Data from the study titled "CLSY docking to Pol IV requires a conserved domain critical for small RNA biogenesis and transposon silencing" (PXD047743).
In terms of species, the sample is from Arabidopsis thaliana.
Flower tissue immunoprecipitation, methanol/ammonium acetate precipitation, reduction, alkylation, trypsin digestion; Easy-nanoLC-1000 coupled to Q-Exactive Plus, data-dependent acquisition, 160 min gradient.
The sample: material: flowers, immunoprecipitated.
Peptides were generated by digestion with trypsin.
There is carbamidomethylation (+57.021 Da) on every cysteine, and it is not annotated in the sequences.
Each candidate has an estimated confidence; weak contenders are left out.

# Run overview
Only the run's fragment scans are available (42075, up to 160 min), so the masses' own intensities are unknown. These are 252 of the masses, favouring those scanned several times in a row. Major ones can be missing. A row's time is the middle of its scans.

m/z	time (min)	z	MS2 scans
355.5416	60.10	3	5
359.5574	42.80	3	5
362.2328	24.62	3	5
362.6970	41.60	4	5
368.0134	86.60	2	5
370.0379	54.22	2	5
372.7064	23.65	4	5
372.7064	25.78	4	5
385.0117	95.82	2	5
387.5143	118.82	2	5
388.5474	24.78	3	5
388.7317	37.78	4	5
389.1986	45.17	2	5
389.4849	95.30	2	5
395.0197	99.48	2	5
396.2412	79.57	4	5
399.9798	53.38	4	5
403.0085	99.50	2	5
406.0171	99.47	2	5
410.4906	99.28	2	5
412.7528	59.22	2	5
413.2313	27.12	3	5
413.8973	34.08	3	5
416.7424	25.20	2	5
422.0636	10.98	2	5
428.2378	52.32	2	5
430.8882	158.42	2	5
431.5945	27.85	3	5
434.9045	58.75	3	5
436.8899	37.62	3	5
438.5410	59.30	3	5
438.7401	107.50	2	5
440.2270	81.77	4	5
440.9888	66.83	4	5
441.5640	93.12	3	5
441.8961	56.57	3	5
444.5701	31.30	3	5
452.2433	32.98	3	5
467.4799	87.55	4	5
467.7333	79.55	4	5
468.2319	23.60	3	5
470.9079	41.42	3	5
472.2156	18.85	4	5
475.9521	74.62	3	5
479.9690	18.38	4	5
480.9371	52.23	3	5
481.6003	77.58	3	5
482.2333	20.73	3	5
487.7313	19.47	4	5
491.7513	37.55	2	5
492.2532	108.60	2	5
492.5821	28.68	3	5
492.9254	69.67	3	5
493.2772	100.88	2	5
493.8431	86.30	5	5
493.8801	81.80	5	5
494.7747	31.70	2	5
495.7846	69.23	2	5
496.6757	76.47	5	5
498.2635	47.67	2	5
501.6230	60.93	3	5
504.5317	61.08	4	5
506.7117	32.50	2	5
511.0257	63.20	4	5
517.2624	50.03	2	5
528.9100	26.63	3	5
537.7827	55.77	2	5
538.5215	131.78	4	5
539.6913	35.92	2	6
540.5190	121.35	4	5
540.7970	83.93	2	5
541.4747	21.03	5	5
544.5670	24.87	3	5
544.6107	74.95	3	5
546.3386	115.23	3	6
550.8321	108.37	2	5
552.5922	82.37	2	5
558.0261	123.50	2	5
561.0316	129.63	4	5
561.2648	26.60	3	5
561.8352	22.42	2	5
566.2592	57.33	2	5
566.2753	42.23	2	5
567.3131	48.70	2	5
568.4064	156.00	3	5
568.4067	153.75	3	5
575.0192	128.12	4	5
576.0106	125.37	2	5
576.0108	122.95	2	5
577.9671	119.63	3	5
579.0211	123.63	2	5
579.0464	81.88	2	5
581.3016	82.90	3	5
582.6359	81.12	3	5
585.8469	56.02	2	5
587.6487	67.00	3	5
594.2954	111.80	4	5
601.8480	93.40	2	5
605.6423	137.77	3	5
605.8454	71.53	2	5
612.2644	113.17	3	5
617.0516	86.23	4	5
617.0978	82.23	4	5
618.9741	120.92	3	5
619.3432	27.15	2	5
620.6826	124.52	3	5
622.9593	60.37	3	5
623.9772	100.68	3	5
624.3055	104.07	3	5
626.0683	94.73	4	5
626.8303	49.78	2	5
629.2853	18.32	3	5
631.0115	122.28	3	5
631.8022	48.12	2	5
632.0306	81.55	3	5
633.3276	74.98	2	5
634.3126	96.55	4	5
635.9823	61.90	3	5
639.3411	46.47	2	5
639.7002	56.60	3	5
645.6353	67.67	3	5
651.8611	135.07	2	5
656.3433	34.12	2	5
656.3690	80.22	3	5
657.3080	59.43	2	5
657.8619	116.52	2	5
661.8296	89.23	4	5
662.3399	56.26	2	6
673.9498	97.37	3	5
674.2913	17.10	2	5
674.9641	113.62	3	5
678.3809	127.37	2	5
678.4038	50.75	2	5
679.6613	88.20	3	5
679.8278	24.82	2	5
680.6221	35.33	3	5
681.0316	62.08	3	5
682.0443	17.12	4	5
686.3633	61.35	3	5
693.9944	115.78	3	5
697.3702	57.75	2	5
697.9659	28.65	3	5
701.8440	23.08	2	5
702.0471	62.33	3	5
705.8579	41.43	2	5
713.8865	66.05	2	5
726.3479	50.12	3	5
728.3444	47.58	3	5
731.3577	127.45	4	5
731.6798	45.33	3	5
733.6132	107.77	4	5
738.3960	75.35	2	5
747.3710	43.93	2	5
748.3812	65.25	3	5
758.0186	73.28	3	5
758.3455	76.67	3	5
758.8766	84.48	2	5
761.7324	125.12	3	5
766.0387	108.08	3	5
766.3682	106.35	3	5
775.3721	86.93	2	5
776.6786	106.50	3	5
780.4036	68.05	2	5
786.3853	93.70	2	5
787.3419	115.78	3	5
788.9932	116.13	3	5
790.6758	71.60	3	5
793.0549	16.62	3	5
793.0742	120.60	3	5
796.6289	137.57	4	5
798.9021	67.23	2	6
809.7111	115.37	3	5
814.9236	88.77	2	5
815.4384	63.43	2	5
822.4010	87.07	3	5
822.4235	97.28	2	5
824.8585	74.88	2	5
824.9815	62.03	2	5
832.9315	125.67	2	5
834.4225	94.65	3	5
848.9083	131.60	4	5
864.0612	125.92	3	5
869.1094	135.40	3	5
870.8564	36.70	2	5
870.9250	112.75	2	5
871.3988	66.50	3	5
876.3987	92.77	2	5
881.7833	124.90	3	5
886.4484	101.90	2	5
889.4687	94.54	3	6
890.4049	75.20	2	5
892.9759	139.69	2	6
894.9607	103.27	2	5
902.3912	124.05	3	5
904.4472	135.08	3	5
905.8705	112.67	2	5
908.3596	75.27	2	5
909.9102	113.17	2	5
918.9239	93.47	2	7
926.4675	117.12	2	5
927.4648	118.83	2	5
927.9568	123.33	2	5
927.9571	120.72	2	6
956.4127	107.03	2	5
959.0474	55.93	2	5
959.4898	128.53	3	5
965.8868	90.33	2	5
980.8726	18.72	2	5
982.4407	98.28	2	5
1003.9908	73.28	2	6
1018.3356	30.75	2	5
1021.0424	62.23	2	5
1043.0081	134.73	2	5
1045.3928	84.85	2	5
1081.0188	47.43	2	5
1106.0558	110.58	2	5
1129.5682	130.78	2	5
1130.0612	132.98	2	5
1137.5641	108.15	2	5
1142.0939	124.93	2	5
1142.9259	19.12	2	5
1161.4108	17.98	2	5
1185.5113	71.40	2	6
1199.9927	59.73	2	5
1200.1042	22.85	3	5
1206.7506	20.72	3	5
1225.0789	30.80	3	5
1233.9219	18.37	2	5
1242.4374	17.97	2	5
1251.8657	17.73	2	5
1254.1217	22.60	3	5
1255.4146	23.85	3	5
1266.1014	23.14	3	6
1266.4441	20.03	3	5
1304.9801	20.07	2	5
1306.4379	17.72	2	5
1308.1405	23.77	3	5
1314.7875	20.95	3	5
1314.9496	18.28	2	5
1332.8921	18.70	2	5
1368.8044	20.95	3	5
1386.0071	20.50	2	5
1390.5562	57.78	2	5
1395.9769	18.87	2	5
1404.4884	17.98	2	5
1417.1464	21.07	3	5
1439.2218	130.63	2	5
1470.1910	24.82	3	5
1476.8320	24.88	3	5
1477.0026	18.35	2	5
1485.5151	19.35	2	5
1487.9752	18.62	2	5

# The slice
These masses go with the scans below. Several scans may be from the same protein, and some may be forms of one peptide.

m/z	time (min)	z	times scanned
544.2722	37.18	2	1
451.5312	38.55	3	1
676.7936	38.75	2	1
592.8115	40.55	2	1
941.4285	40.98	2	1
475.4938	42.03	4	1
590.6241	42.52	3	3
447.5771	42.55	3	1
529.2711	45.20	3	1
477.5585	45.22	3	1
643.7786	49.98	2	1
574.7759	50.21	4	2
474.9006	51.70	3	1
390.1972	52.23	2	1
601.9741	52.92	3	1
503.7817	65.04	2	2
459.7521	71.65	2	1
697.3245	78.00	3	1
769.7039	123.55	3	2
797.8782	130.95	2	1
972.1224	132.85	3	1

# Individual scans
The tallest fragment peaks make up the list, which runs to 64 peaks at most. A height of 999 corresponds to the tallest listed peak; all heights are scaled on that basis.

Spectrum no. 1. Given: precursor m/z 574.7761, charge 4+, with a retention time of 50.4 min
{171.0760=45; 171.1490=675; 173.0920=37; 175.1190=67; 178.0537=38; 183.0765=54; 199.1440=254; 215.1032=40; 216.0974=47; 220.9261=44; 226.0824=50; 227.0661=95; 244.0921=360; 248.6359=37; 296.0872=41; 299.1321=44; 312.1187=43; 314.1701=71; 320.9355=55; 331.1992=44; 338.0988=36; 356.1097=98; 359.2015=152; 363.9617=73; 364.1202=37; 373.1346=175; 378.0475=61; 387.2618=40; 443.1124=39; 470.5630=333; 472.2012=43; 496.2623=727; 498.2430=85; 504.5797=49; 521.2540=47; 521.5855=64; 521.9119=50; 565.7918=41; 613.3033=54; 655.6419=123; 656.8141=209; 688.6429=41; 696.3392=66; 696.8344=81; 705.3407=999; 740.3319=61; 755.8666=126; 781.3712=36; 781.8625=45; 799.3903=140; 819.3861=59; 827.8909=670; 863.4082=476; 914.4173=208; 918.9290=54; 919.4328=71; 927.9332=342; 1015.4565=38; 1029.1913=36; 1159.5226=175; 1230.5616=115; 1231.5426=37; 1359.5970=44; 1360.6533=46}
Top candidate: VVDQEAGSTPSTLRDEDHPSR (confidence 99%)
Fragment assignments: y1 at 175.1190; y3 at 359.2015; y4 at 496.2623; y4++ at 248.6359; y6 at 740.3319; y10++ at 613.3033; y11++ at 656.8141; y12++ at 705.3407; y12+++ at 470.5630; y13++ at 755.8666; y15++ at 827.8909; y16++ at 863.4082; y17++ at 927.9332; b2 at 199.1440; b3 at 314.1701; y12-H2O++ at 696.3392; y12-NH3++ at 696.8344; y15-NH3++ at 819.3861; y17-H2O++ at 918.9290; a2 at 171.1490; VD internal at 215.1032; AGS internal at 216.0974; DQ internal at 244.0921; DQE internal at 373.1346; VDQE internal at 472.2012; y17-H2O++ isotope at 919.4328

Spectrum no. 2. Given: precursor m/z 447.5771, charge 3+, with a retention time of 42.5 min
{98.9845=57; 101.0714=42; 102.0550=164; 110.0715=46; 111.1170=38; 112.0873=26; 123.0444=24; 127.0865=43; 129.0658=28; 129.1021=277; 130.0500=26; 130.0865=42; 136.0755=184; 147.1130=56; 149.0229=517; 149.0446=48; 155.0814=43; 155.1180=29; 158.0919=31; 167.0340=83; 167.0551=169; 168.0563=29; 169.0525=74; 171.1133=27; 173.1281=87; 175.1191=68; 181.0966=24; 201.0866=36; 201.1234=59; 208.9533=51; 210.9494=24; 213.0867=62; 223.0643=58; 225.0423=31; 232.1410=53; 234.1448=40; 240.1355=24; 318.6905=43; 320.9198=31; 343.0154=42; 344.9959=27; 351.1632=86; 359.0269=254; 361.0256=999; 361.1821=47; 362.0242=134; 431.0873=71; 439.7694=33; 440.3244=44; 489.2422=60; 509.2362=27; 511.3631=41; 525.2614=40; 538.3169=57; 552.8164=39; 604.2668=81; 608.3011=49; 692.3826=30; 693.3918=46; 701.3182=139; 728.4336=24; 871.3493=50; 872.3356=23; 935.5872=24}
Top candidate: KVLVAEPDQEGR (confidence 90%)
Fragment assignments: y1 at 175.1191; y2 at 232.1410; y3 at 361.1821; y3++ at 181.0966; y4 at 489.2422; y5 at 604.2668; y6 at 701.3182; y6++ at 351.1632; b4 at 440.3244; b5 at 511.3631; y1-NH3 at 158.0919; immonium Q at 101.0714; immonium E at 102.0550; immonium R-NH3 at 112.0873

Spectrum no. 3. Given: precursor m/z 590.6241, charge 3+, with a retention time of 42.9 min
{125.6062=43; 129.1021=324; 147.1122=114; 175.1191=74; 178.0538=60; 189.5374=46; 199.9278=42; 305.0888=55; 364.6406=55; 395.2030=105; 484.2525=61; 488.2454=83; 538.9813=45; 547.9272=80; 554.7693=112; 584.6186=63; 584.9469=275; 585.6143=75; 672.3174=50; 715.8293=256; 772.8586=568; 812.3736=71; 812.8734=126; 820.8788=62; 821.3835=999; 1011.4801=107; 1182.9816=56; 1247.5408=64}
Top candidate: KPNSGYGGRTEVEYGR (confidence 90%)
Fragment assignments: y1 at 175.1191; y3 at 395.2030; y12++ at 672.3174; y13++ at 715.8293; y14++ at 772.8586; y15++ at 821.3835; y15+++ at 547.9272; b5 at 484.2525; y15-H2O++ at 812.3736; y15-NH3++ at 812.8734; p-H2O+++ at 584.6186; p-NH3+++ at 584.9469

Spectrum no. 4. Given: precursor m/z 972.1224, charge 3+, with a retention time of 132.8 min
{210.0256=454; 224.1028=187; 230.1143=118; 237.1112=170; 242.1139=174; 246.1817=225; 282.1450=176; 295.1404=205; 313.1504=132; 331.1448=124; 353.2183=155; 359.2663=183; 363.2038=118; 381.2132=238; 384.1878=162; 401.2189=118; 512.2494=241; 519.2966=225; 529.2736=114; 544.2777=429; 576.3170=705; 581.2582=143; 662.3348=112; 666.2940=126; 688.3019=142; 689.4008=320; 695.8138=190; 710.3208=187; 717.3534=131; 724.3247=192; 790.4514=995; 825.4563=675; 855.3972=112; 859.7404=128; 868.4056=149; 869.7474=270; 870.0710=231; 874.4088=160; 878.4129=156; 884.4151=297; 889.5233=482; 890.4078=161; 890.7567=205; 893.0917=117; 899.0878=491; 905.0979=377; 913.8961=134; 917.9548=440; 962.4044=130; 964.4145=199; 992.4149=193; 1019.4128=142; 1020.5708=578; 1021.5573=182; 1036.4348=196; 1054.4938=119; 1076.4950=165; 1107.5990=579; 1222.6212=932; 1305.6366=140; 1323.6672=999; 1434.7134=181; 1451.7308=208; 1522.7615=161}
Top candidate: unknown

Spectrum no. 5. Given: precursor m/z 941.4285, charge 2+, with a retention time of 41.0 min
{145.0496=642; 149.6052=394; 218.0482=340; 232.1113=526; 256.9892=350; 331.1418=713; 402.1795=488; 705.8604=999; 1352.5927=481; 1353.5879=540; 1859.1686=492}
Top candidate: CVAAKGDDAPECDKFAK (confidence 60%)
Fragment assignments: y12 at 1352.5927; b3 at 331.1418; b4 at 402.1795; a2 at 232.1113; y12 isotope at 1353.5879

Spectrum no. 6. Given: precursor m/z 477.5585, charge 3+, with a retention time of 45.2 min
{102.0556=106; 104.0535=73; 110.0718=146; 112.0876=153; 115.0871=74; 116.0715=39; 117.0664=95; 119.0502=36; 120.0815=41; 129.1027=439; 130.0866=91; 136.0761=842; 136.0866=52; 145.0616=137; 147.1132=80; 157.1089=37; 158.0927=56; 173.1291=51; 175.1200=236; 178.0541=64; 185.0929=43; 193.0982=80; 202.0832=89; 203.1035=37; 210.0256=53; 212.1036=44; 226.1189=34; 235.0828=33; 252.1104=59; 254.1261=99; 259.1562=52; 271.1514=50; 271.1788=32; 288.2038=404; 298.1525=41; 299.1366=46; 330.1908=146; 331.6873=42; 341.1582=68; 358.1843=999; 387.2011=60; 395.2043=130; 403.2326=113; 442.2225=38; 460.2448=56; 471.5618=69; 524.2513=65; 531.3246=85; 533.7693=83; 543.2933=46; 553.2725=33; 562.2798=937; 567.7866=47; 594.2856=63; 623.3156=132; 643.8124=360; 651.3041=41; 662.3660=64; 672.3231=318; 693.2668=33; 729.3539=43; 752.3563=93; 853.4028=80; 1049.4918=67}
Relative to scan 3, the neutral mass is about 339.20 Da lighter. The peaks in common include that scan's y1, y3 and y12++. Moved by the same mass: that scan's b5 to 145.0616 (b2 here).
Top candidate: SGYGGRTEVEYGR (confidence 99%)
Fragment assignments: y1 at 175.1200; y3 at 395.2043; y4 at 524.2513; y5 at 623.3156; y6 at 752.3563; y7 at 853.4028; y9++ at 533.7693; y10++ at 562.2798; y11++ at 643.8124; y12++ at 672.3231; b2 at 145.0616; y1-H2O at 157.1089; y1-NH3 at 158.0927; y9-NH3 at 1049.4918; y10-H2O++ at 553.2725; a2 at 117.0664; p-H2O+++ at 471.5618; GGR internal at 271.1514; RTE internal at 387.2011; immonium E at 102.0556; immonium R-NH3 at 112.0876; immonium Y at 136.0761

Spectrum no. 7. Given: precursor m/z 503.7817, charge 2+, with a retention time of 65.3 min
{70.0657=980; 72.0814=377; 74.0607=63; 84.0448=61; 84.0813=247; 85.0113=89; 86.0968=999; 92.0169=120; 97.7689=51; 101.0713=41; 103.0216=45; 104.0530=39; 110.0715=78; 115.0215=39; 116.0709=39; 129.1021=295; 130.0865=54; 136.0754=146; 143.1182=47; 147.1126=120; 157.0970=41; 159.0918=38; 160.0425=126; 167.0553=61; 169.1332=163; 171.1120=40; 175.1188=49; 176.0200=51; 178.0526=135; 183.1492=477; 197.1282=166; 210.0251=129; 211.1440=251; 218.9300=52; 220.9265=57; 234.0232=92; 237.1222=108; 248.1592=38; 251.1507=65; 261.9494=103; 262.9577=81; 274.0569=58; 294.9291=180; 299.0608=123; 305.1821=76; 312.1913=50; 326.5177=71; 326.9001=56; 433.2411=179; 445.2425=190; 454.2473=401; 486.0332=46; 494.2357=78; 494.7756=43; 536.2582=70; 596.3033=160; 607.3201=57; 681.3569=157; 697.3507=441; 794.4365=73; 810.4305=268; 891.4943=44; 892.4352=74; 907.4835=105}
Top candidate: unassigned

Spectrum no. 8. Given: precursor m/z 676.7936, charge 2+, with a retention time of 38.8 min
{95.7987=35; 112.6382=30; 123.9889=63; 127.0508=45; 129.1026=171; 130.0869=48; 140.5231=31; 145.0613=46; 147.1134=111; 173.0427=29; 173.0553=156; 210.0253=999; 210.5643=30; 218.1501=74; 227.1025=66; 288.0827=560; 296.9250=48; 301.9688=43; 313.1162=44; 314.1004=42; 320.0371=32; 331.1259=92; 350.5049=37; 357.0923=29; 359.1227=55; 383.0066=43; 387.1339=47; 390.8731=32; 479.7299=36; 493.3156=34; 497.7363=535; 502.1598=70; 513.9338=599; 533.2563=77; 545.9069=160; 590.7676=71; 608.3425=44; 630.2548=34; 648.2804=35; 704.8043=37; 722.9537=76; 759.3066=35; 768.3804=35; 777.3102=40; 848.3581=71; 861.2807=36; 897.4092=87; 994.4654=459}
Top candidate: GDDAPECDKFAK (confidence 99%)
Fragment assignments: y1 at 147.1134; y2 at 218.1501; y4 at 493.3156; y5 at 608.3425; y6 at 768.3804; y7 at 897.4092; y8 at 994.4654; y8++ at 497.7363; y9++ at 533.2563; y10++ at 590.7676; y11++ at 648.2804; b2 at 173.0553; b3 at 288.0827; b4 at 359.1227; y1-H2O at 129.1026; y1-NH3 at 130.0869; a2 at 145.0613; a4 at 331.1259; PE internal at 227.1025; PEC internal at 387.1339; PECD internal at 502.1598; PECDK internal at 630.2548

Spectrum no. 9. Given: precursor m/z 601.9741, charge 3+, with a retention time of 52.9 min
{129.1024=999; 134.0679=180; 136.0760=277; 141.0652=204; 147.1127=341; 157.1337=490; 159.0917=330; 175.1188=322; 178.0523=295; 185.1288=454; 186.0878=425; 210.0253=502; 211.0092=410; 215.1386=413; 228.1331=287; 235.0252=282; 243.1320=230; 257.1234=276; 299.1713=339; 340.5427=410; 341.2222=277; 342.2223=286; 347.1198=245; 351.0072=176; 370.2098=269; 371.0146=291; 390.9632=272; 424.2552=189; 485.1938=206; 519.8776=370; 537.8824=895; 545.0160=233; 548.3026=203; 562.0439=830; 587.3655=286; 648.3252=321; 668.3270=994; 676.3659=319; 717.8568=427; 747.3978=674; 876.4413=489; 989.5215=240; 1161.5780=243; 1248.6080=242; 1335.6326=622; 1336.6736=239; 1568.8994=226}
Top candidate: LANAVSSGDLEAQDSKAK (confidence 99%)
Fragment assignments: y1 at 147.1127; y5 at 548.3026; y6 at 676.3659; y7 at 747.3978; y8 at 876.4413; y9 at 989.5215; y11 at 1161.5780; y12 at 1248.6080; y13 at 1335.6326; y13++ at 668.3270; y14++ at 717.8568; b2 at 185.1288; b3 at 299.1713; b4 at 370.2098; y1-H2O at 129.1024; a2 at 157.1337; ANA internal at 257.1234; SSGD internal at 347.1198

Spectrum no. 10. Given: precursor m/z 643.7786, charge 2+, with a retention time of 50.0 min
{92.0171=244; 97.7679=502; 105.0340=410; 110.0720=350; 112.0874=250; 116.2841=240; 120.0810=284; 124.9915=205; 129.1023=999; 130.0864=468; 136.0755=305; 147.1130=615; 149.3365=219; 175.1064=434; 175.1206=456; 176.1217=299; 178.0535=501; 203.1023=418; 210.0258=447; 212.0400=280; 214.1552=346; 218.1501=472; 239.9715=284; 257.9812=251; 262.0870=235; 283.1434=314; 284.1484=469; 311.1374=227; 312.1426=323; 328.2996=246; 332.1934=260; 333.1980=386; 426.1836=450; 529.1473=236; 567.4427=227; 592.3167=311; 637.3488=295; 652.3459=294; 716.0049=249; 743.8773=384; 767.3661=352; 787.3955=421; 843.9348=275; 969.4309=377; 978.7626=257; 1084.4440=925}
Top candidate: TTDSDDGFVSSR (confidence 90%)
Fragment assignments: y1 at 175.1206; y6 at 652.3459; y7 at 767.3661; y9 at 969.4309; y10 at 1084.4440; b2 at 203.1023; a2 at 175.1064; immonium R-NH3 at 112.0874; immonium F at 120.0810

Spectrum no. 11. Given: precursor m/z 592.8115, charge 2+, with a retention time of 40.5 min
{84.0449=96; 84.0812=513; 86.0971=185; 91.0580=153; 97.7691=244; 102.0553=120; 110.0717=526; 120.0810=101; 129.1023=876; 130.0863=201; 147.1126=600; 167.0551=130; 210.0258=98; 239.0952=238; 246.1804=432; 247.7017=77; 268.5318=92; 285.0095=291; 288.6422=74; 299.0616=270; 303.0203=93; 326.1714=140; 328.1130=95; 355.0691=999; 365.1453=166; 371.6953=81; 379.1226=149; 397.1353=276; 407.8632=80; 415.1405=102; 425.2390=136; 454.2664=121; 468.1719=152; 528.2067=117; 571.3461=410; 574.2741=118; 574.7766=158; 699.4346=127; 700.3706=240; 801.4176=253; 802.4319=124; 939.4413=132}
Top candidate: [-17.0265]-QDTSAKPVEVK (confidence 99%)
Fragment assignments: y1 at 147.1126; y2 at 246.1804; y5 at 571.3461; y6 at 699.4346; b3 at 328.1130; b4 at 415.1405; b9 at 939.4413; y1-H2O at 129.1023; y1-NH3 at 130.0863; b4-H2O at 397.1353; b5-H2O at 468.1719; a1 at 84.0449; PVE internal at 326.1714; PVEV internal at 425.2390; KPVE internal at 454.2664; immonium K-NH3 at 84.0812; immonium E at 102.0553

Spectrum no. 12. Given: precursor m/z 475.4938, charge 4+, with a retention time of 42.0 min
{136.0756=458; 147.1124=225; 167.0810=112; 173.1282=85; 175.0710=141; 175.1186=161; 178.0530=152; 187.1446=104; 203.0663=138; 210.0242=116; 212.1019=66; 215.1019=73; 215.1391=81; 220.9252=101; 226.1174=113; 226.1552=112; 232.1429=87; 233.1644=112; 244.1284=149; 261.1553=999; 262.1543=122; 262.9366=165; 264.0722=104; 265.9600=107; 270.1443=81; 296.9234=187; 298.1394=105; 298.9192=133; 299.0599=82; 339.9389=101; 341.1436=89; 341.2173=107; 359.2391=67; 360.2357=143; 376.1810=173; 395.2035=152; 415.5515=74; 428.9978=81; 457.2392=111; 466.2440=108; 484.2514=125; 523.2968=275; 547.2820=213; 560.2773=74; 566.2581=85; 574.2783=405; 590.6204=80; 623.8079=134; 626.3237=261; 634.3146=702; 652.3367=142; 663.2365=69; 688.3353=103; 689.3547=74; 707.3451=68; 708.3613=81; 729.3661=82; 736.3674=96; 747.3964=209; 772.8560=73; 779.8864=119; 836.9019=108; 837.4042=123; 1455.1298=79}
Top candidate: KPNSGYGGRTEVEYGRK as its M+1 isotope (confidence 99%)
Fragment assignments: y1 at 147.1124; y3 at 360.2357; y4 at 523.2968; y4++ at 262.1543; y5 at 652.3367; y11++ at 626.3237; y13++ at 736.3674; y14++ at 779.8864; y15++ at 836.9019; y16+++ at 590.6204; b2 at 226.1552; b5 at 484.2514; b11++ at 574.2783; b12++ at 623.8079; b13++ at 688.3353; b5-H2O at 466.2440; immonium Y at 136.0756; y15++ isotope at 837.4042

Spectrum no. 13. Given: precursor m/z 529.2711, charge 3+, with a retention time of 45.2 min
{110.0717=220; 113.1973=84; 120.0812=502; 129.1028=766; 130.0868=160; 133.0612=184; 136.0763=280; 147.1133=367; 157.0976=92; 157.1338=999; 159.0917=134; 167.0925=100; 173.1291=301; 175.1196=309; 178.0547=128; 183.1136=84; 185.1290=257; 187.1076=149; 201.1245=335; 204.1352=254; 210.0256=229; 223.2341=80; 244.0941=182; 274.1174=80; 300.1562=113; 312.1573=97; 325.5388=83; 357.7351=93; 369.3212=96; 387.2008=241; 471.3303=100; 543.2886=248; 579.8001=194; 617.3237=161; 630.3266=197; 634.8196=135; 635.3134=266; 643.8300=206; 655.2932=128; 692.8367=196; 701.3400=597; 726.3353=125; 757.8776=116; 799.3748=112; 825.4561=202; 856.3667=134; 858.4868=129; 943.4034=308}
Top candidate: ALDQGDQADRAQLGK (confidence 99%)
Fragment assignments: y1 at 147.1133; y2 at 204.1352; y8 at 858.4868; y11++ at 579.8001; y12++ at 643.8300; y13++ at 701.3400; y14++ at 757.8776; b2 at 185.1290; b3 at 300.1562; y1-H2O at 129.1028; y1-NH3 at 130.0868; y2-NH3 at 187.1076; y12-H2O++ at 634.8196; y12-NH3++ at 635.3134; y13-NH3++ at 692.8367; a2 at 157.1338

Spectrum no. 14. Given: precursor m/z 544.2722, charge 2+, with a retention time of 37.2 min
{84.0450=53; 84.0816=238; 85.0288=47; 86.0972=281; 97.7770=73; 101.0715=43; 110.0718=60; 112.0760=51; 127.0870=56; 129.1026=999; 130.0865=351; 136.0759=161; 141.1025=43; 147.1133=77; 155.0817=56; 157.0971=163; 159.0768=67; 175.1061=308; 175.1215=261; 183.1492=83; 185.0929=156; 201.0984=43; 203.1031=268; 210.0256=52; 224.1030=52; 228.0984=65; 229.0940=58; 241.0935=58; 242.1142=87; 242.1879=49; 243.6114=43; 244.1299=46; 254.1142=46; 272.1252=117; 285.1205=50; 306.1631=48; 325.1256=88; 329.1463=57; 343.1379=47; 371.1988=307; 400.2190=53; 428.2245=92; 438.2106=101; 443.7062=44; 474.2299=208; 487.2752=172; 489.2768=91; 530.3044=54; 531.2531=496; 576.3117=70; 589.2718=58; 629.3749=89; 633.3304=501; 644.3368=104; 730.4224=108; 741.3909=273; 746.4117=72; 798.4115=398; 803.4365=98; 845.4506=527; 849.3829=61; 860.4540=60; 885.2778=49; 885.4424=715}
Top candidate: TTSGPLGPSDR (confidence 99%)
Fragment assignments: y1 at 175.1215; y4 at 474.2299; y5 at 531.2531; y6 at 644.3368; y7 at 741.3909; y7++ at 371.1988; y9 at 885.4424; b2 at 203.1031; b2-H2O at 185.0929; b3-H2O at 272.1252; b4-H2O at 329.1463; a2 at 175.1061; GP-CO internal at 127.0870; GP internal at 155.0817; SGP-H2O internal at 224.1030; SGP internal at 242.1142; immonium L/I at 86.0972

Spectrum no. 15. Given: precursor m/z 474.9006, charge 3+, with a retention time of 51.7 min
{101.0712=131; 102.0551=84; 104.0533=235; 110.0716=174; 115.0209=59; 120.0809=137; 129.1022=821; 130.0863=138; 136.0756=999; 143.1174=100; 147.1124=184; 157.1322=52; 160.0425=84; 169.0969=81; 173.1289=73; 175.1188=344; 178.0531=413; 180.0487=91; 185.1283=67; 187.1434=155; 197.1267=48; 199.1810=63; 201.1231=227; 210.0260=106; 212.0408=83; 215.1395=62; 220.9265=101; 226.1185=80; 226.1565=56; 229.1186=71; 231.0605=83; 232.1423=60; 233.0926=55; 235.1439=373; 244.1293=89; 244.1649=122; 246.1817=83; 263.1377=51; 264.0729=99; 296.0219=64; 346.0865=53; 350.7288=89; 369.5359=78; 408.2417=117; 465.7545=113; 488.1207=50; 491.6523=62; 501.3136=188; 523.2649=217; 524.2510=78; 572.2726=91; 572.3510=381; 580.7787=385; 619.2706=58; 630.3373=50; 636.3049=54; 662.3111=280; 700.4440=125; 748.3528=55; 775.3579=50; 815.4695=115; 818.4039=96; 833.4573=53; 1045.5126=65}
Top candidate: VYDDDDKANLVR (confidence 99%)
Fragment assignments: y1 at 175.1188; y4 at 501.3136; y5 at 572.3510; y6 at 700.4440; y6++ at 350.7288; y7 at 815.4695; y7++ at 408.2417; y8++ at 465.7545; y9 at 1045.5126; y9++ at 523.2649; y10++ at 580.7787; y11++ at 662.3111; b2 at 263.1377; y10-NH3++ at 572.2726; a2 at 235.1439; DD internal at 231.0605; DK internal at 244.1293; DDD internal at 346.0865; immonium Y at 136.0756

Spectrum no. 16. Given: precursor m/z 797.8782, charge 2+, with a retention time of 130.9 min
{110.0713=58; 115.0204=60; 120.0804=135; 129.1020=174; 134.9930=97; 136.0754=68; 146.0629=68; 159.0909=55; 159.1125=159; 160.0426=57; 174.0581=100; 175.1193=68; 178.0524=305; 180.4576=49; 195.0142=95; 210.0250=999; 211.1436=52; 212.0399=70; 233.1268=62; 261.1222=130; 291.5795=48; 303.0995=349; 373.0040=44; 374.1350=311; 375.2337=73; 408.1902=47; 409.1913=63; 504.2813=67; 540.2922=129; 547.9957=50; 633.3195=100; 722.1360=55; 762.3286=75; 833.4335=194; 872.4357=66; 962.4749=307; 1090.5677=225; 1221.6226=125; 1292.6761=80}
Top candidate: [+42.0106]-MEAMKETVEESLR (confidence 99%)
Fragment assignments: y1 at 175.1193; y3 at 375.2337; y4 at 504.2813; y5 at 633.3195; y7 at 833.4335; y8 at 962.4749; y9 at 1090.5677; y10 at 1221.6226; y11 at 1292.6761; b1 at 174.0581; b2 at 303.0995; b3 at 374.1350; b6 at 762.3286; a1 at 146.0629

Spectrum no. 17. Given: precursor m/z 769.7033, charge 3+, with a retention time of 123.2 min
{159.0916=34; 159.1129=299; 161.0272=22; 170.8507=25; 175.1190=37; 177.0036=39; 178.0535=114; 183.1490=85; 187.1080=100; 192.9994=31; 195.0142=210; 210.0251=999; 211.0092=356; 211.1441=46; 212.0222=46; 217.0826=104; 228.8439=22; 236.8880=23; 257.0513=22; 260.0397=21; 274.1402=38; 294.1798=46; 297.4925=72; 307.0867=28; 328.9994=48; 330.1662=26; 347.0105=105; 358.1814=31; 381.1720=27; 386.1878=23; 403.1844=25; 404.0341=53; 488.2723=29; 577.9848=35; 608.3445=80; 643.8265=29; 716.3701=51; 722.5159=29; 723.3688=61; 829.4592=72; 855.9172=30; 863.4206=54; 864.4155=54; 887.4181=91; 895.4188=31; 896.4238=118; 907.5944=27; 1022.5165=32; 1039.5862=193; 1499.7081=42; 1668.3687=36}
Top candidate: unknown

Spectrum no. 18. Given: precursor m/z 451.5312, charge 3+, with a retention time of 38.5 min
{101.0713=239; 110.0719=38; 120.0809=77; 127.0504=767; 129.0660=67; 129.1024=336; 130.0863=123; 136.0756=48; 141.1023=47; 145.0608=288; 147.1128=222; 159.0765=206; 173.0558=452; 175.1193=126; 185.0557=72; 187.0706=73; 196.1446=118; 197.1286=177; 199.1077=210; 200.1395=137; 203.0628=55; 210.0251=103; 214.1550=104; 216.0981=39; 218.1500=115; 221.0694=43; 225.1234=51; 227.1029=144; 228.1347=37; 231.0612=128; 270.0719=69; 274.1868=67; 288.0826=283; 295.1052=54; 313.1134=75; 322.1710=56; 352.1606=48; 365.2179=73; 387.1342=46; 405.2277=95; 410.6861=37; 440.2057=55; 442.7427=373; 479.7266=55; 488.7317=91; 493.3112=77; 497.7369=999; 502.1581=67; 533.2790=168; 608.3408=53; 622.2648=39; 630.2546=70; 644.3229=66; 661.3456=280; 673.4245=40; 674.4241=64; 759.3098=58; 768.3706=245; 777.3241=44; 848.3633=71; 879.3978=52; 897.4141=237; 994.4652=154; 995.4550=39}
Same neutral mass as scan 8, at another charge and at about the same time. Recurring here: that scan's y1, y2, y4, y5, y6, y7, y8 and y8++.
Top candidate: GDDAPECDKFAK (confidence 99%)
Fragment assignments: y1 at 147.1128; y2 at 218.1500; y3 at 365.2179; y4 at 493.3112; y5 at 608.3408; y6 at 768.3706; y7 at 897.4141; y8 at 994.4652; y8++ at 497.7369; b2 at 173.0558; b3 at 288.0826; y1-H2O at 129.1024; y1-NH3 at 130.0863; y2-H2O at 200.1395; y7-H2O at 879.3978; y7-H2O++ at 440.2057; y8-H2O++ at 488.7317; b3-H2O at 270.0719; a2 at 145.0608; DA-CO internal at 159.0765; DA internal at 187.0706; PE-CO internal at 199.1077; PE internal at 227.1029; DD internal at 231.0612; PEC internal at 387.1342; PECD internal at 502.1581; PECDK internal at 630.2546; PECDKF internal at 777.3241; immonium F at 120.0809

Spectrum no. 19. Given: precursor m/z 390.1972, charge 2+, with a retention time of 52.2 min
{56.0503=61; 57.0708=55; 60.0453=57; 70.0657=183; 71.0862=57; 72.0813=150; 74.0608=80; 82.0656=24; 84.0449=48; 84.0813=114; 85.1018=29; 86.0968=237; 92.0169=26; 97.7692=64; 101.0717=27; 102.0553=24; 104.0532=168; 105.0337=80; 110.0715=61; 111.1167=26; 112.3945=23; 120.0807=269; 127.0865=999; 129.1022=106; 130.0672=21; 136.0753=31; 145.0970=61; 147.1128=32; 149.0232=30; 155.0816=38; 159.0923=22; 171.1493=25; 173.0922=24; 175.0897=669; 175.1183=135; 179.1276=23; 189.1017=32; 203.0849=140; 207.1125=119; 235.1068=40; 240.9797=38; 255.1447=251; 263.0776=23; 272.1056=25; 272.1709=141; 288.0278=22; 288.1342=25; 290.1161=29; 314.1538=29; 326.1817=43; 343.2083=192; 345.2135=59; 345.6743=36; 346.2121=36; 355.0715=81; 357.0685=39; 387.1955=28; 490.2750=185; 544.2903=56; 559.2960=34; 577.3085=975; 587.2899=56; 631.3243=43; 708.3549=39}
Top candidate: AMSFAPR (confidence 99%)
Fragment assignments: y1 at 175.1183; y2 at 272.1709; y3 at 343.2083; y4 at 490.2750; y5 at 577.3085; y6 at 708.3549; b2 at 203.0849; b3 at 290.1161; y2-NH3 at 255.1447; y3-NH3 at 326.1817; y5-H2O at 559.2960; y6-H2O++ at 345.6743; b3-H2O at 272.1056; a2 at 175.0897; SF-CO internal at 207.1125; SF internal at 235.1068; immonium S at 60.0453; immonium P at 70.0657; immonium M at 104.0532; immonium F at 120.0807

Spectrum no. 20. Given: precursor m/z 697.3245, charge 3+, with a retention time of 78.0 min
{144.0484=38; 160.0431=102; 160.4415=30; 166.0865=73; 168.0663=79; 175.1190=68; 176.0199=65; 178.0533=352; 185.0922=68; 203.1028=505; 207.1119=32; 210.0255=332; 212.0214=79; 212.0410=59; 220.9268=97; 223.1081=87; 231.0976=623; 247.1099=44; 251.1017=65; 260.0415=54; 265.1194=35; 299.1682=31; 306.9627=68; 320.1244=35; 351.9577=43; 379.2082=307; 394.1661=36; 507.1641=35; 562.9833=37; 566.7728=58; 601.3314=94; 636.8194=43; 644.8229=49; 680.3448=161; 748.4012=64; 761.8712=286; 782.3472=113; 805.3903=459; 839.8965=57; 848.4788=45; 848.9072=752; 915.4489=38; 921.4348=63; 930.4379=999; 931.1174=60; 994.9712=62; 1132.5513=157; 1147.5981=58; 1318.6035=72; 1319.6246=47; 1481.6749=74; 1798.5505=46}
Top candidate: TEYSSYARPGPVGSGSDFGR (confidence 99%)
Fragment assignments: y1 at 175.1190; y3 at 379.2082; y8 at 782.3472; y12 at 1132.5513; y12++ at 566.7728; y13++ at 644.8229; y14++ at 680.3448; y15++ at 761.8712; y16++ at 805.3903; y17++ at 848.9072; y18++ at 930.4379; y19++ at 994.9712; b2 at 231.0976; b3 at 394.1661; y17-H2O++ at 839.8965; y18-H2O++ at 921.4348; a2 at 203.1028; YS-CO internal at 223.1081; YS internal at 251.1017; DFG internal at 320.1244

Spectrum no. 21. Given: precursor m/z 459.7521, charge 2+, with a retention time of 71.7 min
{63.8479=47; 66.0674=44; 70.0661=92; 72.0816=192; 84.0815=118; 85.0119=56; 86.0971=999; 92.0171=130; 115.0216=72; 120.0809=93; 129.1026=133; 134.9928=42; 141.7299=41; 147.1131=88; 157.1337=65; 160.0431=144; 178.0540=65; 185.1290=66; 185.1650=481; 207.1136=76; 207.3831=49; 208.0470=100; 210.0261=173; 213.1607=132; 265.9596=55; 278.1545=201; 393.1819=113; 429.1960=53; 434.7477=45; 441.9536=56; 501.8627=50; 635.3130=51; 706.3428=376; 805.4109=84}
Top candidate: IVALEDMK (confidence 99%)
Fragment assignments: y1 at 147.1131; y2 at 278.1545; y3 at 393.1819; y5 at 635.3130; y6 at 706.3428; y7 at 805.4109; b2 at 213.1607; y1-H2O at 129.1026; a2 at 185.1650; AL-CO internal at 157.1337; AL internal at 185.1290; immonium V at 72.0816; immonium K-NH3 at 84.0815; immonium L/I at 86.0971

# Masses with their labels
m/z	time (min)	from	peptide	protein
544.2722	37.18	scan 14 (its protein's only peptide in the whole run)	TTSGPLGPSDR	CESA1 (rests on one peptide)
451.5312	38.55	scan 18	GDDAPECDKFAK	COX6B-1
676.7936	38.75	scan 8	GDDAPECDKFAK	COX6B-1
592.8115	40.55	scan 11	[-17.0265]-QDTSAKPVEVK	COX6B-1
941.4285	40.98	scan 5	CVAAKGDDAPECDKFAK (uncertain)	COX6B-1, if the peptide is right
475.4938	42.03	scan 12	KPNSGYGGRTEVEYGRK as its M+1 isotope	Uncharacterized protein (A0A178VBF3)
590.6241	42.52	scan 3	KPNSGYGGRTEVEYGR	Uncharacterized protein (A0A178VBF3)
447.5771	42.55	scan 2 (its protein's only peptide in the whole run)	KVLVAEPDQEGR	FTSHI3 (rests on one peptide)
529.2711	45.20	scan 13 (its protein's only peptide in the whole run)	ALDQGDQADRAQLGK	CALS5 (rests on one peptide)
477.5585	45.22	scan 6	SGYGGRTEVEYGR	Uncharacterized protein (A0A178VBF3)
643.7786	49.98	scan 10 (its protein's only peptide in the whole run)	TTDSDDGFVSSR	TLC domain-containing protein (A0A5S9XQY6) (rests on one peptide)
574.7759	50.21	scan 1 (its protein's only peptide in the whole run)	VVDQEAGSTPSTLRDEDHPSR	NIP7-1 (rests on one peptide)
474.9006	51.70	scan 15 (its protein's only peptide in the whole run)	VYDDDDKANLVR	Uncharacterized protein T8M16_150 (Q9LES6) (rests on one peptide)
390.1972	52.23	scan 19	AMSFAPR	At1g26850 (or a close relative)
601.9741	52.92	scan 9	LANAVSSGDLEAQDSKAK	TIC110
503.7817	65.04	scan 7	not assigned	-
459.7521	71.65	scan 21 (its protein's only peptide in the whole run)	IVALEDMK	GNTI (rests on one peptide)
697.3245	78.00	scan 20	TEYSSYARPGPVGSGSDFGR	Uncharacterized protein (A0A178VBF3)
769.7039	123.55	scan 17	not assigned	-
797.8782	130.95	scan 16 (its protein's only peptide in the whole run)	[+42.0106]-MEAMKETVEESLR	ALDH3F1 (rests on one peptide)
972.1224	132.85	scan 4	not assigned	-

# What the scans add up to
- Scans 3, 6, 12 and 20: 4 peptides of Uncharacterized protein (AXX17_At3g31880, A0A178VBF3). These scans cover residues 77-113 of its 312 residues.
- Scans 8, 11 and 18: 2 peptides of Cytochrome c oxidase subunit 6b-1 (COX6B-1, Q9S7L9). These scans cover residues 24-34 and 152-163 of its 191 residues. Scan 5 may belong here too.